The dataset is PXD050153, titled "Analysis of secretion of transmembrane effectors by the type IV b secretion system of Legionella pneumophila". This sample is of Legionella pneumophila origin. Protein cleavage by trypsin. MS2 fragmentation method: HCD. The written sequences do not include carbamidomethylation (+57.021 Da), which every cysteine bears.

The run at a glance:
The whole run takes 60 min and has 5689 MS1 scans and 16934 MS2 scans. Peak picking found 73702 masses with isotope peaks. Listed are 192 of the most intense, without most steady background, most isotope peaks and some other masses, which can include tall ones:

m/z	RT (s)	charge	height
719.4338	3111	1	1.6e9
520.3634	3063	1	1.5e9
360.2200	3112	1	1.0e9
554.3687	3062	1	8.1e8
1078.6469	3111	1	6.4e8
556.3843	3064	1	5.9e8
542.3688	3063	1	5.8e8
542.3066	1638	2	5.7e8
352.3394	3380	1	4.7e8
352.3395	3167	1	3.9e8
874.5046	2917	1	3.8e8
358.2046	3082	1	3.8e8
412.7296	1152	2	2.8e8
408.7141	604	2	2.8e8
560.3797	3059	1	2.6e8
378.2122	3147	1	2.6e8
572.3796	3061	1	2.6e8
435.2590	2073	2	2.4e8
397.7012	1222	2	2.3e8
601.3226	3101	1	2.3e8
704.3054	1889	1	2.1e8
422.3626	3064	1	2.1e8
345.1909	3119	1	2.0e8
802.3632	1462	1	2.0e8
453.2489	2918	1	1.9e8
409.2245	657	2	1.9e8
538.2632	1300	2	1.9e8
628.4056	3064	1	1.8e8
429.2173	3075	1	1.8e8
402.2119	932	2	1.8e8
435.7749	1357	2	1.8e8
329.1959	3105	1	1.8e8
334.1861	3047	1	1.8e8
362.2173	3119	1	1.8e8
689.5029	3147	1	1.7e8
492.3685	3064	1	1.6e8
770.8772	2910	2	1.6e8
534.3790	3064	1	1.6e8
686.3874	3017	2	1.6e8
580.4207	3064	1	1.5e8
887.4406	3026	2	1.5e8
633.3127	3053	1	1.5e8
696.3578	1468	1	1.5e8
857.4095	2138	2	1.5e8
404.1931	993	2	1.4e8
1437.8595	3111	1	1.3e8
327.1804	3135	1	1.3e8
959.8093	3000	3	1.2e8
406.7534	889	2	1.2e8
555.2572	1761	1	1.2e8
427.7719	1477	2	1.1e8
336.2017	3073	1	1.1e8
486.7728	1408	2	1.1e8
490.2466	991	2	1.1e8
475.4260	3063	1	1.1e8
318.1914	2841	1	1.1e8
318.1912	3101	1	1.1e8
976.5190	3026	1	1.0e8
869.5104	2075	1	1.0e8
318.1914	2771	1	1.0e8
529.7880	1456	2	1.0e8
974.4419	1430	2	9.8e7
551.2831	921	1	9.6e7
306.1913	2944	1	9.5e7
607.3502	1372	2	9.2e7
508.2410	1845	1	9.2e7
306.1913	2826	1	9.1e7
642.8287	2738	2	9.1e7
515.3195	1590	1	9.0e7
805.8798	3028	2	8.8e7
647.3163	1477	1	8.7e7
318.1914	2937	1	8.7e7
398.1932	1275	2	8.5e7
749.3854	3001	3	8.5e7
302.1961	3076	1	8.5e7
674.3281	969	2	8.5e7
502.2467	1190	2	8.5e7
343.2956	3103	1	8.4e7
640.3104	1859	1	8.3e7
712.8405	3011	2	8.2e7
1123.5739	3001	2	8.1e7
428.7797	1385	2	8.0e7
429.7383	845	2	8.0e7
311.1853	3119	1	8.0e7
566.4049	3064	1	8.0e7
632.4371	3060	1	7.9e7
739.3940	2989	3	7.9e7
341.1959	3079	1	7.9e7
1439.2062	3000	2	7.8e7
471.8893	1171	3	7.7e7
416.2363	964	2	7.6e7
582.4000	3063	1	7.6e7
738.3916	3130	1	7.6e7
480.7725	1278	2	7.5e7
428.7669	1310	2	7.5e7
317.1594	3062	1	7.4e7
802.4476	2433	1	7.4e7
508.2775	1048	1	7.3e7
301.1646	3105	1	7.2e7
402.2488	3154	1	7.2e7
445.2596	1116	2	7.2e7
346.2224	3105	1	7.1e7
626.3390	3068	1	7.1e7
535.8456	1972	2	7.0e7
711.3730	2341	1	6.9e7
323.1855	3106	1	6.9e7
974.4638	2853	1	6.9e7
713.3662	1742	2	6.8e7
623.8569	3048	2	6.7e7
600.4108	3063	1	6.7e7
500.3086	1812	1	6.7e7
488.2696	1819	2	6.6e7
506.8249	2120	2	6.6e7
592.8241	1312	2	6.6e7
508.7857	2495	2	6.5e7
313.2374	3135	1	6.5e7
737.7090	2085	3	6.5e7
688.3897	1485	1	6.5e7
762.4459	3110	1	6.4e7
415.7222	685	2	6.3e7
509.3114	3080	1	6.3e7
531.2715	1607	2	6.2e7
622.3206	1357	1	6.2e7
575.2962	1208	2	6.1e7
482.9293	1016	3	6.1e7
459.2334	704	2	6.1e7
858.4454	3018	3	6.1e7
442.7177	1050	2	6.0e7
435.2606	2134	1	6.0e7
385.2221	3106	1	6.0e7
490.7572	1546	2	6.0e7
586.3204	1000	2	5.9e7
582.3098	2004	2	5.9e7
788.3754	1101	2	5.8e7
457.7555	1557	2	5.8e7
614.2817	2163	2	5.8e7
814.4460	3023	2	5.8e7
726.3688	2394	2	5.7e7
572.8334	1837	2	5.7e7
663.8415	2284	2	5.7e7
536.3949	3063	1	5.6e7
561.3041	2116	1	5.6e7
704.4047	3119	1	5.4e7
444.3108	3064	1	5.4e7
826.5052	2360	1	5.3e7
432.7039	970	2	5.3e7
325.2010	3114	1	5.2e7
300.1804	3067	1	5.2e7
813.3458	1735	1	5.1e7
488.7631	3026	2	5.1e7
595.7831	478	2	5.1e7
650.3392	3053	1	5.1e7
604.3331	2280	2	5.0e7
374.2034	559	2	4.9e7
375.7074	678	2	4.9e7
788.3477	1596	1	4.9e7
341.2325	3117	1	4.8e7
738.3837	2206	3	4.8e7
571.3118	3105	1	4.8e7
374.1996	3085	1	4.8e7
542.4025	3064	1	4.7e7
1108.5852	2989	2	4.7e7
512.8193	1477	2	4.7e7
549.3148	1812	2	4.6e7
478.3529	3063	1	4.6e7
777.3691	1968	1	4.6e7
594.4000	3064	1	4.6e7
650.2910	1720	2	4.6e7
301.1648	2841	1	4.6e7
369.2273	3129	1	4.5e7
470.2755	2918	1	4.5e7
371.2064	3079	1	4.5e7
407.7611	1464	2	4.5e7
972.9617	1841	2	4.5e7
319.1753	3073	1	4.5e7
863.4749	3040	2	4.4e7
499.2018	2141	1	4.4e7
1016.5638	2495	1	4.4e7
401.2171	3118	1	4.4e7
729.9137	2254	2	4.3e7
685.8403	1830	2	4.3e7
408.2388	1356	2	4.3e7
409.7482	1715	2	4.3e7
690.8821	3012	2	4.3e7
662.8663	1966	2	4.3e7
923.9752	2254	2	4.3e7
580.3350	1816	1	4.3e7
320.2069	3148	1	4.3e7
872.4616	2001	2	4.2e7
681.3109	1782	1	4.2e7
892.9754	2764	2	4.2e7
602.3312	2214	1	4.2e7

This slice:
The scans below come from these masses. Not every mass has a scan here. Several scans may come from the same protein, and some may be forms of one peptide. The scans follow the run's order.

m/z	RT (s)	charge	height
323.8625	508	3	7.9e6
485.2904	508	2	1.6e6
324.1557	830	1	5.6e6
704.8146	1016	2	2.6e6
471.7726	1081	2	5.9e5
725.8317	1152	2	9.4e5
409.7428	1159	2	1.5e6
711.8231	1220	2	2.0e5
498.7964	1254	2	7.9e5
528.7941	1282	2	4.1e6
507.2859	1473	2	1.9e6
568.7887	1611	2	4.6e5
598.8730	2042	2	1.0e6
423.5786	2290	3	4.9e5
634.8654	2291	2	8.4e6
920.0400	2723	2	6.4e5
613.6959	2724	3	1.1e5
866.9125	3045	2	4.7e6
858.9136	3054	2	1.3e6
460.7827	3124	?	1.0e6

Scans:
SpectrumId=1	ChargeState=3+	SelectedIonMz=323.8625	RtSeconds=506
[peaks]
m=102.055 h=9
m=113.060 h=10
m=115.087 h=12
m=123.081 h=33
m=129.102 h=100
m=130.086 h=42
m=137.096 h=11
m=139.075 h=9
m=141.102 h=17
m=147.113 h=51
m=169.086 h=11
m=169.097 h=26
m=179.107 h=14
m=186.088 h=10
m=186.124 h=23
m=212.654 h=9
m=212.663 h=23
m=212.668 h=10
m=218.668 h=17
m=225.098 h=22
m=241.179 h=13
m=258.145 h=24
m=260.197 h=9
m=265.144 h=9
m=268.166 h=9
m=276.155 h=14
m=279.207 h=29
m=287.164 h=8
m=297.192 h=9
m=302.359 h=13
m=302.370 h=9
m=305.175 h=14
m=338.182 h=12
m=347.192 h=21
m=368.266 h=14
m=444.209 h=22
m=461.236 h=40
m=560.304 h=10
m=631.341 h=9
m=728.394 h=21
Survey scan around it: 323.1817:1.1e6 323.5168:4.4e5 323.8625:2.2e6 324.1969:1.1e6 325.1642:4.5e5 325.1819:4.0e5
Proposed sequence: IKPAVNAEK
Match confidence: 99%
Runners-up: none
Ions assigned: 147.113 is y(1) +K, 276.155 is y(2) +E, 347.192 is y(3) +A, 461.236 is y(4) +N, 560.304 is y(5) +V, 631.341 is y(6) +A, 728.394 is y(7) +P, 129.102 is y(1)-H2O, 130.086 is y(1)-NH3, 258.145 is y(2)-H2O, 444.209 is y(4)-NH3, 268.166 is int. PAV, 297.192 is int. KPA, 102.055 is immonium E

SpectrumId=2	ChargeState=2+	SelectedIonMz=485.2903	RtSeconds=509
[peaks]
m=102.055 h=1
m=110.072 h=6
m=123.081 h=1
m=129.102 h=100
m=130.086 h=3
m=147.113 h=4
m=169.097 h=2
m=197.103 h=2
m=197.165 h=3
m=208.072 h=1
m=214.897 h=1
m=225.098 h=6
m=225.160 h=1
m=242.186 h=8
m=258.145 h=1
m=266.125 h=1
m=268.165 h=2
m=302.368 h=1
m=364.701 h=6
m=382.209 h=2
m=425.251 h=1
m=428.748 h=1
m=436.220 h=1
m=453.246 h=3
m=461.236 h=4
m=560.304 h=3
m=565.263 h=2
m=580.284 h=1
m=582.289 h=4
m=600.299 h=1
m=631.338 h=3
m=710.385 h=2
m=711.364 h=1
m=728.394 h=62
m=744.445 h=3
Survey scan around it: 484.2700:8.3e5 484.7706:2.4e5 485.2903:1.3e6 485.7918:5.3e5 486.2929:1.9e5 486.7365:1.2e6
Same neutral mass as scan 1, in a different charge state and at about the same time. Recurring here: that scan's y(1), y(4), y(5), y(6) and y(7).
Proposed sequence: IKPAVNAEK
Match confidence: 99%
Runners-up: none
Ions assigned: 147.113 is y(1) +K, 461.236 is y(4) +NAE, 560.304 is y(5) +V, 631.338 is y(6) +A, 728.394 is y(7) +P, 364.701 is y(7)++, 428.748 is y(8)++ +K, 242.186 is b(2) +IK, 129.102 is y(1)-H2O, 130.086 is y(1)-NH3, 258.145 is y(2)-H2O, 710.385 is y(7)-H2O, 711.364 is y(7)-NH3, 225.160 is b(2)-NH3, 169.097 is int. PA, 268.165 is int. PAV, 382.209 is int. PAVN, 453.246 is int. PAVNA, 582.289 is int. PAVNAE, 102.055 is immonium E

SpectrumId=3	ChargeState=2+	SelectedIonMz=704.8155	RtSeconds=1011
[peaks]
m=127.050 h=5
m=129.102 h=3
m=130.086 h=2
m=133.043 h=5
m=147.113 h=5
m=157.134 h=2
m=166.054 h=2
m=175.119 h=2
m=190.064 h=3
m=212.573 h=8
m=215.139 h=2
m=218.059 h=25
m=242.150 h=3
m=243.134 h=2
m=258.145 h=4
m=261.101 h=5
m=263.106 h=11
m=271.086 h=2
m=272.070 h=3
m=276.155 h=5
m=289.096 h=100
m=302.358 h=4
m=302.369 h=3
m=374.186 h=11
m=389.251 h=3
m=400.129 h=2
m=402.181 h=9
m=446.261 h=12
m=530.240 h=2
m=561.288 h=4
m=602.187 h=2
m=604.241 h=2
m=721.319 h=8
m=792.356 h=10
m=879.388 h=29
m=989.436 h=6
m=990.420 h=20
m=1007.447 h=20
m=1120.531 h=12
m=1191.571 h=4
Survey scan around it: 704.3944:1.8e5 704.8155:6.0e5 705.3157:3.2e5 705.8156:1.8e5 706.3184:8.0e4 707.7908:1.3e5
Proposed sequence: CGAIQSACDGIEK
Match confidence: 99%
Runners-up: none
Ions assigned: 147.113 is y(1) +K, 276.155 is y(2) +E, 446.261 is y(4) +GI, 561.288 is y(5) +D, 721.319 is y(6) +C, 792.356 is y(7) +A, 879.388 is y(8) +S, 1007.447 is y(9) +Q, 1120.531 is y(10) +I, 1191.571 is y(11) +A, 218.059 is b(2) +CG, 289.096 is b(3) +A, 402.181 is b(4) +I, 530.240 is b(5) +Q, 129.102 is y(1)-H2O, 130.086 is y(1)-NH3, 258.145 is y(2)-H2O, 989.436 is y(9)-H2O, 990.420 is y(9)-NH3, 271.086 is b(3)-H2O, 133.043 is a(1), 190.064 is a(2), 261.101 is a(3), 374.186 is a(4), 215.139 is int. IE-CO, 242.150 is int. IQ, 243.134 is int. IE

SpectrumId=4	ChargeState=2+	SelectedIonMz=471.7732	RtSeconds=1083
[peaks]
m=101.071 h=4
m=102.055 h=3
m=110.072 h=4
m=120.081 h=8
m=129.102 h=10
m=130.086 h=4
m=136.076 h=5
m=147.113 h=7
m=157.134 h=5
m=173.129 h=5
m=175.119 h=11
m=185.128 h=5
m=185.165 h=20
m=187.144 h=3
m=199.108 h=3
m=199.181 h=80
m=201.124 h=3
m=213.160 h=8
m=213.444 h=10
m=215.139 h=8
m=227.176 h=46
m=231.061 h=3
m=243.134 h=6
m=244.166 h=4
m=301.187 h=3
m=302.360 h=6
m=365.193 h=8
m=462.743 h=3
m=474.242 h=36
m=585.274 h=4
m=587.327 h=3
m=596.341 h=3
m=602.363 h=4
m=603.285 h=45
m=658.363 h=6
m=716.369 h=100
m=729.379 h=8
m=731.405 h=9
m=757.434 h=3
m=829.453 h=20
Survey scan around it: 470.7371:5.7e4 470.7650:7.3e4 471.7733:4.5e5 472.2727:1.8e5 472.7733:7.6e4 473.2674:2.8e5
Proposed sequence: ILLEGNQR
Match confidence: 99%
Runners-up: none
Ions assigned: 175.119 is y(1) +R, 474.242 is y(4) +GNQ, 603.285 is y(5) +E, 716.369 is y(6) +L, 829.453 is y(7) +L, 227.176 is b(2) +IL, 585.274 is y(5)-H2O, 199.181 is a(2), 215.139 is int. LE-CO, 243.134 is int. LE, 101.071 is immonium Q, 102.055 is immonium E

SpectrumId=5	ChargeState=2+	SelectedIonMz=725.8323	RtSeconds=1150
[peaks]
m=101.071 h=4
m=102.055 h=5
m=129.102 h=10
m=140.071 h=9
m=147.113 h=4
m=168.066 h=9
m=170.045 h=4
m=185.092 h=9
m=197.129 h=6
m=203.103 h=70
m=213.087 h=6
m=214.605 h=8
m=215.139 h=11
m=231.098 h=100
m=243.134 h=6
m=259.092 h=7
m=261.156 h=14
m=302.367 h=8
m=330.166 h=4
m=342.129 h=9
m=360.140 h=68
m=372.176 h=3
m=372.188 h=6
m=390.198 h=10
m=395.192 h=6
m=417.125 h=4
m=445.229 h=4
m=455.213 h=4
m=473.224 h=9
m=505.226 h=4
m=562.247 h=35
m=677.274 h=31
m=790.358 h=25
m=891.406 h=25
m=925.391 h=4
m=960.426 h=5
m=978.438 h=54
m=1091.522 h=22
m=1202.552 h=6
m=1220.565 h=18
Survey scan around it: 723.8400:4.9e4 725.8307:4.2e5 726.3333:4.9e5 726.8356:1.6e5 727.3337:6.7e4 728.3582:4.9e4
Proposed sequence: TEELSTLDGDENK
Match confidence: 99%
Runners-up: none
Ions assigned: 147.113 is y(1) +K, 261.156 is y(2) +N, 390.198 is y(3) +E, 505.226 is y(4) +D, 562.247 is y(5) +G, 677.274 is y(6) +D, 790.358 is y(7) +L, 891.406 is y(8) +T, 978.438 is y(9) +S, 1091.522 is y(10) +L, 1220.565 is y(11) +E, 231.098 is b(2) +TE, 360.140 is b(3) +E, 473.224 is b(4) +L, 129.102 is y(1)-H2O, 372.188 is y(3)-H2O, 960.426 is y(9)-H2O, 1202.552 is y(11)-H2O, 213.087 is b(2)-H2O, 342.129 is b(3)-H2O, 455.213 is b(4)-H2O, 203.103 is a(2), 445.229 is a(4), 197.129 is int. TL-H2O, 215.139 is int. TL, 243.134 is int. EL, 259.092 is int. EE, 330.166 is int. ELS, 372.176 is int. EEL, 417.125 is int. DGDE, 102.055 is immonium E

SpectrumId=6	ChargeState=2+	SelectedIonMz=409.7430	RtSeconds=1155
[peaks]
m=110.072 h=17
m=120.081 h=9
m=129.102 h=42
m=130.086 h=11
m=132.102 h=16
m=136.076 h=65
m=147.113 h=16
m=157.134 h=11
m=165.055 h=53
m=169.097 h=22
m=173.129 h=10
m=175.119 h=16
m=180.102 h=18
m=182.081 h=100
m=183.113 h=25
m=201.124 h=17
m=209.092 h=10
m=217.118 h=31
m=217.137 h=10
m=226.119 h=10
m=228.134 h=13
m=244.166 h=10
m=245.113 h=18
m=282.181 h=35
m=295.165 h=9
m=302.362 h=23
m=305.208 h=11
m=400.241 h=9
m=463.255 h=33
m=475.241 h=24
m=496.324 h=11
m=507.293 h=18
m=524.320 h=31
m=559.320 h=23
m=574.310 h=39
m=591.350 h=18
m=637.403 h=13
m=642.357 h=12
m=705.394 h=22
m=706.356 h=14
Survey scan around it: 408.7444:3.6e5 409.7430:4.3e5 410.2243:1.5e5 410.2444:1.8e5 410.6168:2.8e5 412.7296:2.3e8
Proposed sequence: LNKPAIY
Match confidence: 98%
Runners-up: none
Ions assigned: 182.081 is y(1) +Y, 295.165 is y(2) +I, 463.255 is y(4) +PA, 591.350 is y(5) +K, 705.394 is y(6) +N, 228.134 is b(2) +LN, 524.320 is b(5) +KPA, 637.403 is b(6) +I, 507.293 is b(5)-NH3, 496.324 is a(5), 282.181 is int. PAI, 136.076 is immonium Y

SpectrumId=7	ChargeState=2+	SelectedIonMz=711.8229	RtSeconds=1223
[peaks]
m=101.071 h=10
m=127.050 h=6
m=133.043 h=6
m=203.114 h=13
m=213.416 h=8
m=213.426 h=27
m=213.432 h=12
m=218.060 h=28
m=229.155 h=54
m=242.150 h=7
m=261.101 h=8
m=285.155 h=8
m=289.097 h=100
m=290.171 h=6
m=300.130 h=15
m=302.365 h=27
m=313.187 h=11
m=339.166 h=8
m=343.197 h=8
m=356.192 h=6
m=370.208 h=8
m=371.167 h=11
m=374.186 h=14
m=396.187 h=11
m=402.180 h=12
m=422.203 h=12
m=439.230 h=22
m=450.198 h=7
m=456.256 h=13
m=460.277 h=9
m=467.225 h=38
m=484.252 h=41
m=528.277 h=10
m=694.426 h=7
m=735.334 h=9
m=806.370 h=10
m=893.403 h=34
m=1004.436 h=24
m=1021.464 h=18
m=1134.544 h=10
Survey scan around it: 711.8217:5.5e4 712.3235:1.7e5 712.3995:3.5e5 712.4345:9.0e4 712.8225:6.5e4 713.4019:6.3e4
Against scan 3, this peptide measures about 14.01 Da heavier. The peaks in common include scan 3's b(2), b(3) and b(4). Shifted by that mass: that scan's y(2) to 290.171, y(4) to 460.277, y(6) to 735.334, y(7) to 806.370, y(8) to 893.403.
Proposed sequence: CGAIQSACDGIE(me)K
Match confidence: 90%
Runners-up: none
Ions assigned: 290.171 is y(2) +E(me)K, 460.277 is y(4) +GI, 735.334 is y(6) +CD, 806.370 is y(7) +A, 893.403 is y(8) +S, 1021.464 is y(9) +Q, 1134.544 is y(10) +I, 218.060 is b(2) +CG, 289.097 is b(3) +A, 402.180 is b(4) +I, 1004.436 is y(9)-NH3, 133.043 is a(1), 261.101 is a(3), 374.186 is a(4), 242.150 is int. GAI, 313.187 is int. AIQ, 370.208 is int. GAIQ, 101.071 is immonium Q

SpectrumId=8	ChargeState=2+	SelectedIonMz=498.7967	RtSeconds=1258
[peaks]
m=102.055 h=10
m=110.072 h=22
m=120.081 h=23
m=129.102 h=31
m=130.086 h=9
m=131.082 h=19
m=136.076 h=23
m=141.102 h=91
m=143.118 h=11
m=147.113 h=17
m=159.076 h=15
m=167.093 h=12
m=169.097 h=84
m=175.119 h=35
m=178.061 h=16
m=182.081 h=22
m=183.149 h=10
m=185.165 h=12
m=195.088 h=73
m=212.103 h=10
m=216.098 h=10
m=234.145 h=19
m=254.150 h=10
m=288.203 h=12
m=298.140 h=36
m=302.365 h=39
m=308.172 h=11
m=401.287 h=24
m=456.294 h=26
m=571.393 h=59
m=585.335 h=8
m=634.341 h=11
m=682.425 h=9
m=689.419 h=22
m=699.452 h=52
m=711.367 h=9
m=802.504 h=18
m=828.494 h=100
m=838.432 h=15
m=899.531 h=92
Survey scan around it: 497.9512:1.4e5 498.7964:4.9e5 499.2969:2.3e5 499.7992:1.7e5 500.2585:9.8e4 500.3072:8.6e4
Proposed sequence: GHITQLLSK
Match confidence: 99%
Runners-up: none
Ions assigned: 147.113 is y(1) +K, 234.145 is y(2) +S, 689.419 is y(6), 802.504 is y(7) +I, 195.088 is b(2) +GH, 308.172 is b(3) +I, 129.102 is y(1)-H2O, 130.086 is y(1)-NH3, 167.093 is a(2), 110.072 is immonium H

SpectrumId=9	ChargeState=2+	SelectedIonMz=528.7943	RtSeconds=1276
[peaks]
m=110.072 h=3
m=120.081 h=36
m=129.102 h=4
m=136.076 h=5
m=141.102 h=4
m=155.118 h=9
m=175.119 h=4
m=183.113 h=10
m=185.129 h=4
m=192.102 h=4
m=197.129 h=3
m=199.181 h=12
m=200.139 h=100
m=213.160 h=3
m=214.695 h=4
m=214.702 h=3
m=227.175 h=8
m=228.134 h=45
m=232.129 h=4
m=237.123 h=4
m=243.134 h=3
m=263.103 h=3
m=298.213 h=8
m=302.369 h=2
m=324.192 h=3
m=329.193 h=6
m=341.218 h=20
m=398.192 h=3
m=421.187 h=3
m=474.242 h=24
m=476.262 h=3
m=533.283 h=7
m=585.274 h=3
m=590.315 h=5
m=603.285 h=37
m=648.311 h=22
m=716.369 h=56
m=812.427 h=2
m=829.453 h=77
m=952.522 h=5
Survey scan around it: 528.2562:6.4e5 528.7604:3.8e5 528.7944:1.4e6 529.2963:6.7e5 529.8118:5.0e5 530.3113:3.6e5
Against scan 4, the neutral mass is about 114.04 Da heavier. The peaks in common include scan 4's y(1), y(4), y(5), y(6) and y(7). Shifted by that mass: that scan's b(2) to 341.218 (b(3) here).
Proposed sequence: NILLEGNQR
Match confidence: 99%
Runners-up: none
Ions assigned: 175.119 is y(1) +R, 474.242 is y(4) +GNQ, 603.285 is y(5) +E, 716.369 is y(6) +L, 829.453 is y(7) +L, 228.134 is b(2) +NI, 341.218 is b(3) +L, 585.274 is y(5)-H2O, 812.427 is y(7)-NH3, 324.192 is b(3)-NH3, 200.139 is a(2), 199.181 is int. IL-CO, 227.175 is int. IL, 243.134 is int. LE

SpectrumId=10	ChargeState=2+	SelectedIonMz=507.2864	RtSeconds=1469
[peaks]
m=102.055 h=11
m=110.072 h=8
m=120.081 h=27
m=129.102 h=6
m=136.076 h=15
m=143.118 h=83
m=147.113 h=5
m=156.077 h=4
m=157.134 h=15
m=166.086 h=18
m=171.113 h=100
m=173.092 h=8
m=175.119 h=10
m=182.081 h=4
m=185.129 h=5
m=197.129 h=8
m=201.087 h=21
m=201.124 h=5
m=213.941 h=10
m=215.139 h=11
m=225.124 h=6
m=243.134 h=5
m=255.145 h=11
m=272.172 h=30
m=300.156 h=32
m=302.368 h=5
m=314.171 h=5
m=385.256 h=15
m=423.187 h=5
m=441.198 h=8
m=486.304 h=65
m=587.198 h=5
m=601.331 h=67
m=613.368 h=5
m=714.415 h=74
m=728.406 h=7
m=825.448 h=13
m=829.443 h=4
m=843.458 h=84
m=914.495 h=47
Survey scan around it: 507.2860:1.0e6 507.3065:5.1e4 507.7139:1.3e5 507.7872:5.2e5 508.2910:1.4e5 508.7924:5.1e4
Proposed sequence: VAELDTLPR
Match confidence: 99%
Runners-up: none
Ions assigned: 175.119 is y(1) +R, 272.172 is y(2) +P, 385.256 is y(3) +L, 486.304 is y(4) +T, 601.331 is y(5) +D, 714.415 is y(6) +L, 843.458 is y(7) +E, 914.495 is y(8) +A, 171.113 is b(2) +VA, 300.156 is b(3) +E, 255.145 is y(2)-NH3, 825.448 is y(7)-H2O, 143.118 is a(2), 173.092 is int. AE-CO, 197.129 is int. TL-H2O, 201.087 is int. AE, 215.139 is int. TL, 225.124 is int. EL-H2O, 243.134 is int. EL, 314.171 is int. AEL, 102.055 is immonium E

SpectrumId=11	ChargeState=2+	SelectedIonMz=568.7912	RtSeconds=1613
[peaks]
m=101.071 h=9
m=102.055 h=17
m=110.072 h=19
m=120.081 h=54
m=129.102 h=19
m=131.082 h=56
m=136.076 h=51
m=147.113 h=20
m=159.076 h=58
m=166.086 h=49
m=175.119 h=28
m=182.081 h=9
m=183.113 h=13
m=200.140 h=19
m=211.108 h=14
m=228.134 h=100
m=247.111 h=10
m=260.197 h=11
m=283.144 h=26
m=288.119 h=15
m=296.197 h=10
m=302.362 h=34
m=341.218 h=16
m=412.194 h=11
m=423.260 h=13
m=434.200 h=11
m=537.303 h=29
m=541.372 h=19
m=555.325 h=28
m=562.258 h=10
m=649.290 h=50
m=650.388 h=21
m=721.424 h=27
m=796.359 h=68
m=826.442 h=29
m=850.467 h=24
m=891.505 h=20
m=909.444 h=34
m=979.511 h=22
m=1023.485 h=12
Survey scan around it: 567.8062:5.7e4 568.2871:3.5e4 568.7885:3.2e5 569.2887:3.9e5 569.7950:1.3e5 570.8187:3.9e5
Proposed sequence: INIFSQGSDR
Match confidence: 99%
Runners-up: none
Ions assigned: 175.119 is y(1) +R, 434.200 is y(4) +GSD, 562.258 is y(5) +Q, 649.290 is y(6) +S, 796.359 is y(7) +F, 909.444 is y(8) +I, 1023.485 is y(9) +N, 228.134 is b(2) +IN, 341.218 is b(3) +I, 211.108 is b(2)-NH3, 200.140 is a(2), 101.071 is immonium Q, 120.081 is immonium F

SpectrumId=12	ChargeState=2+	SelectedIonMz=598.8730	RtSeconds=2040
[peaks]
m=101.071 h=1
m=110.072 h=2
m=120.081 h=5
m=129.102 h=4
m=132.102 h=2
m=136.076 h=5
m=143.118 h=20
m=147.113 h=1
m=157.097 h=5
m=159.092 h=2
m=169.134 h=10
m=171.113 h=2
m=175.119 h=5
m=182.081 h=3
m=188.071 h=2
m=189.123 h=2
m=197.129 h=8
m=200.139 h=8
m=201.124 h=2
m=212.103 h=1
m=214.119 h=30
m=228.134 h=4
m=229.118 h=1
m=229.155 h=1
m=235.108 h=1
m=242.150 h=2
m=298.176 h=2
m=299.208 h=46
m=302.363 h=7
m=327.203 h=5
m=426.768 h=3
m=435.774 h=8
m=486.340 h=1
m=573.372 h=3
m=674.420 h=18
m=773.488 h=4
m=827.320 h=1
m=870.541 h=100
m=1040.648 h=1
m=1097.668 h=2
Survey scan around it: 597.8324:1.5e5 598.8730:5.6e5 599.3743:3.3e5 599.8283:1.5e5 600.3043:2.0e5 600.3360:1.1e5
Proposed sequence: VGGIPVTSVIVR
Match confidence: 99%
Runners-up: none
Ions assigned: 175.119 is y(1) +R, 486.340 is y(4) +VIV, 573.372 is y(5) +S, 674.420 is y(6) +T, 773.488 is y(7) +V, 870.541 is y(8) +P, 435.774 is y(8)++, 1040.648 is y(10) +GI, 1097.668 is y(11) +G, 157.097 is b(2) +VG, 214.119 is b(3) +G, 327.203 is b(4) +I, 426.768 is y(8)-H2O++, 129.102 is a(2), 299.208 is a(4), 143.118 is int. GI-CO, 169.134 is int. PV-CO, 171.113 is int. GI, 197.129 is int. PV, 201.124 is int. VT, 228.134 is int. GGI, 298.176 is int. PVT

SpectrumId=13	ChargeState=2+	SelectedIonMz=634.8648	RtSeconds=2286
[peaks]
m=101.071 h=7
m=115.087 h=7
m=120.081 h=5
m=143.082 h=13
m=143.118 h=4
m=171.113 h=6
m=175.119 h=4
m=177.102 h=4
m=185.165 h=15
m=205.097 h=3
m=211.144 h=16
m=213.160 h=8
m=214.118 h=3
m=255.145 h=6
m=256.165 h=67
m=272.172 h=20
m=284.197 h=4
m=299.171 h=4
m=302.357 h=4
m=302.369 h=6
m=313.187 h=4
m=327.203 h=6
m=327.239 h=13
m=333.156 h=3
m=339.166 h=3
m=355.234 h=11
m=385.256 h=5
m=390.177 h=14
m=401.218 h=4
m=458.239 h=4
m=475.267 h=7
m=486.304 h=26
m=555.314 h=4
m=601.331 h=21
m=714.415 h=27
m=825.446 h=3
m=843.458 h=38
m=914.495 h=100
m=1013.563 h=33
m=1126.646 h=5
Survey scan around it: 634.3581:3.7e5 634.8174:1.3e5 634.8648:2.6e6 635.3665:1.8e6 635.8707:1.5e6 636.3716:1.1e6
Relative to scan 10, this peptide measures about 255.16 Da heavier. The peaks in common include that scan's y(1), y(2), y(3), y(4), y(5), y(6), y(7) and y(8). Shifted by that mass: scan 10's b(3) to 555.314 (b(6) here).
Proposed sequence: AALVAELDTLPR
Match confidence: 99%
Runners-up: none
Ions assigned: 175.119 is y(1) +R, 272.172 is y(2) +P, 385.256 is y(3) +L, 486.304 is y(4) +T, 601.331 is y(5) +D, 714.415 is y(6) +L, 843.458 is y(7) +E, 914.495 is y(8) +A, 1013.563 is y(9) +V, 1126.646 is y(10) +L, 143.082 is b(2) +AA, 256.165 is b(3) +L, 355.234 is b(4) +V, 555.314 is b(6) +AE, 255.145 is y(2)-NH3, 825.446 is y(7)-H2O, 115.087 is a(2), 327.239 is a(4), 143.118 is int. VA-CO, 171.113 is int. VA, 185.165 is int. LV-CO, 211.144 is int. LP, 213.160 is int. LV, 284.197 is int. ALV

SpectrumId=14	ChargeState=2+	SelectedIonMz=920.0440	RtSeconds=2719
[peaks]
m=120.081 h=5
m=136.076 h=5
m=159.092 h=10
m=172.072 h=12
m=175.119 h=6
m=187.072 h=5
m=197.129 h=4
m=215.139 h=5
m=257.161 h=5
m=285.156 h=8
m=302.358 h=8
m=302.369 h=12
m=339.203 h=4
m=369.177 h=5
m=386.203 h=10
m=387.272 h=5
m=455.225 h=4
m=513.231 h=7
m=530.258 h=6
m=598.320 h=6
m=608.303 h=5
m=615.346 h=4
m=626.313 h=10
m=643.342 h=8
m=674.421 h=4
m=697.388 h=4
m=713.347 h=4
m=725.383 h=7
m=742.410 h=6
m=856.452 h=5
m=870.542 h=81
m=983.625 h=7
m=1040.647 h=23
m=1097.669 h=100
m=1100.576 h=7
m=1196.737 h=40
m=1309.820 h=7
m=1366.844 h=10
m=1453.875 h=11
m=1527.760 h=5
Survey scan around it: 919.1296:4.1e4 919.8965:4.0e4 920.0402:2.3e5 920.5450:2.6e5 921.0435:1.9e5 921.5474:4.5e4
Against scan 12, the neutral mass is about 642.34 Da heavier. The peaks in common include scan 12's y(1), y(6), y(8), y(10) and y(11). Moved by the same mass: that scan's b(3) to 856.452 (b(10) here).
Proposed sequence: GNITSGLVGGIPVTSVIVR
Match confidence: 99%
Runners-up: none
Ions assigned: 175.119 is y(1) +R, 387.272 is y(3) +IV, 674.421 is y(6) +TSV, 870.542 is y(8) +PV, 983.625 is y(9) +I, 1040.647 is y(10) +G, 1097.669 is y(11) +G, 1196.737 is y(12) +V, 1309.820 is y(13) +L, 1366.844 is y(14) +G, 1453.875 is y(15) +S, 172.072 is b(2) +GN, 285.156 is b(3) +I, 386.203 is b(4) +T, 530.258 is b(6) +SG, 643.342 is b(7) +L, 742.410 is b(8) +V, 856.452 is b(10) +GG, 369.177 is b(4)-NH3, 455.225 is b(5)-H2O, 513.231 is b(6)-NH3, 626.313 is b(7)-NH3, 725.383 is b(8)-NH3, 257.161 is a(3), 615.346 is a(7), 197.129 is int. PV, 215.139 is int. IT

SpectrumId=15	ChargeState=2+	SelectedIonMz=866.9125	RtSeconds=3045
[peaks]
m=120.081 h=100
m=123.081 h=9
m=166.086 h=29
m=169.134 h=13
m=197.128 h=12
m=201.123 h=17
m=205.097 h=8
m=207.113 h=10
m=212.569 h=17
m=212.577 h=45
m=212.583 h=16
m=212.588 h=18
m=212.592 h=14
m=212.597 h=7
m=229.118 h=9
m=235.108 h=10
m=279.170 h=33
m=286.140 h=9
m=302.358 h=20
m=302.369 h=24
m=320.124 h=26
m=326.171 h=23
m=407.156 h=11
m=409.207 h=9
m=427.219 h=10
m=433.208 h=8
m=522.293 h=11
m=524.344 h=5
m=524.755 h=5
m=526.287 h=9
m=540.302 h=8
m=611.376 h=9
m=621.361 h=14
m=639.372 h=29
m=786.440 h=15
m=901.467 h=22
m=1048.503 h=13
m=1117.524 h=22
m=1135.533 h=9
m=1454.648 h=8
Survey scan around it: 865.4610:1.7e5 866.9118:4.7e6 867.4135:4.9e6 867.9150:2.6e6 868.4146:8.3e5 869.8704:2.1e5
Proposed sequence: VPVETIFDM(ox)SFGDLF
Match confidence: 98%
Runners-up: none
Ions assigned: 166.086 is y(1) +F, 279.170 is y(2) +L, 197.128 is b(2) +VP, 526.287 is b(5) +VET, 639.372 is b(6) +I, 786.440 is b(7) +F, 901.467 is b(8) +D, 1048.503 is b(9) +M(ox), 1135.533 is b(10) +S, 1454.648 is b(13) +FGD, 433.208 is y(4)-H2O, 621.361 is b(6)-H2O, 1117.524 is b(10)-H2O, 169.134 is a(2), 611.376 is a(6), 201.123 is int. VE-CO, 205.097 is int. FG, 207.113 is int. SF-CO, 229.118 is int. VE, 235.108 is int. SF, 286.140 is int. GDL, 320.124 is int. FGD, 326.171 is int. PVE, 407.156 is int. SFGD, 427.219 is int. PVET, 540.302 is int. PVETI, 120.081 is immonium F

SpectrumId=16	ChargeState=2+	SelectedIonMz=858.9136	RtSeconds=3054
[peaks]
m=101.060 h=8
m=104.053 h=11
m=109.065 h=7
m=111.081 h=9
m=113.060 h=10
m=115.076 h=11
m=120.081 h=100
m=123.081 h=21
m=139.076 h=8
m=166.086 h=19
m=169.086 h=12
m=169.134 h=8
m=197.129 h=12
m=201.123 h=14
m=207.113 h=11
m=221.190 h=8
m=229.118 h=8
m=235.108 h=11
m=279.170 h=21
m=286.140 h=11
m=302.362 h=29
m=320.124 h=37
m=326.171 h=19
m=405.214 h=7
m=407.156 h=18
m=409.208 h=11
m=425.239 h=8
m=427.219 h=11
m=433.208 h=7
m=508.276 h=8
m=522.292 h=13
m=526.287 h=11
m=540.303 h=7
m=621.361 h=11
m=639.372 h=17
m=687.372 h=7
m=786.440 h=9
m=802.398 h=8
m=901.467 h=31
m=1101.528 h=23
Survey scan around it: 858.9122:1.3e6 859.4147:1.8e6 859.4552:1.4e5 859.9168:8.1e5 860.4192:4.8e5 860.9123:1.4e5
Relative to scan 15, the neutral mass is about 16.00 Da lighter. Shared peaks include that scan's b(2), b(5), b(6), b(7), b(8), y(1) and y(2).
Proposed sequence: VPVETIFDMSFGDLF
Match confidence: 99%
Runners-up: none
Ions assigned: 166.086 is y(1) +F, 279.170 is y(2) +L, 197.129 is b(2) +VP, 425.239 is b(4) +VE, 526.287 is b(5) +T, 639.372 is b(6) +I, 786.440 is b(7) +F, 901.467 is b(8) +D, 433.208 is y(4)-H2O, 508.276 is b(5)-H2O, 621.361 is b(6)-H2O, 1101.528 is b(10)-H2O, 169.134 is a(2), 201.123 is int. VE-CO, 207.113 is int. SF-CO, 229.118 is int. VE, 235.108 is int. SF, 286.140 is int. GDL, 320.124 is int. FGD, 326.171 is int. PVE, 407.156 is int. SFGD, 427.219 is int. PVET, 540.303 is int. PVETI, 687.372 is int. PVETIF, 104.053 is immonium M, 120.081 is immonium F

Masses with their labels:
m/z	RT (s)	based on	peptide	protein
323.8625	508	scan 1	IKPAVNAEK	Sulfate transporter (A0A378K3R2)
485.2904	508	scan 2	IKPAVNAEK	Sulfate transporter (A0A378K3R2)
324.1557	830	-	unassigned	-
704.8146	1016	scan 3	CGAIQSACDGIEK	Sulfate transporter (A0A378K3R2)
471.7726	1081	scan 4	ILLEGNQR	Sulfate transporter (A0A378K3R2)
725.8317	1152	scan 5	TEELSTLDGDENK	Sulfate transporter (A0A378K3R2)
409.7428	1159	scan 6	LNKPAIY	Sulfate transporter (A0A378K3R2)
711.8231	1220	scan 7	CGAIQSACDGIE(me)K	Sulfate transporter (A0A378K3R2)
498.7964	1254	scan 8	GHITQLLSK	Sulfate transporter (A0A378K3R2)
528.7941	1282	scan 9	NILLEGNQR	Sulfate transporter (A0A378K3R2)
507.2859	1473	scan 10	VAELDTLPR	Sulfate transporter (A0A378K3R2)
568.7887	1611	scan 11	INIFSQGSDR	Sulfate transporter (A0A378K3R2)
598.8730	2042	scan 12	VGGIPVTSVIVR	Sulfate transporter (A0A378K3R2)
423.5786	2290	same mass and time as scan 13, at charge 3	AALVAELDTLPR	Sulfate transporter (A0A378K3R2)
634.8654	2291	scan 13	AALVAELDTLPR	Sulfate transporter (A0A378K3R2)
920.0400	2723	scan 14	GNITSGLVGGIPVTSVIVR	Sulfate transporter (A0A378K3R2)
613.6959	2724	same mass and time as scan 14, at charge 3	GNITSGLVGGIPVTSVIVR	Sulfate transporter (A0A378K3R2)
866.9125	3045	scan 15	VPVETIFDM(ox)SFGDLF	Sulfate transporter (A0A378K3R2)
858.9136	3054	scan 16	VPVETIFDMSFGDLF	Sulfate transporter (A0A378K3R2)
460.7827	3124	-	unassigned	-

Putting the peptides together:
- Scans 1, 2, 3, 4, 5, 6, 7, 8, 9, 10, 11, 12, 13, 14, 15 and 16: 13 peptides of Sulfate transporter (cynT_1, A0A378K3R2). These scans cover residues 313-331, 383-399, 466-477, 550-558, 594-608, 645-675 and 740-752 of its 768 residues.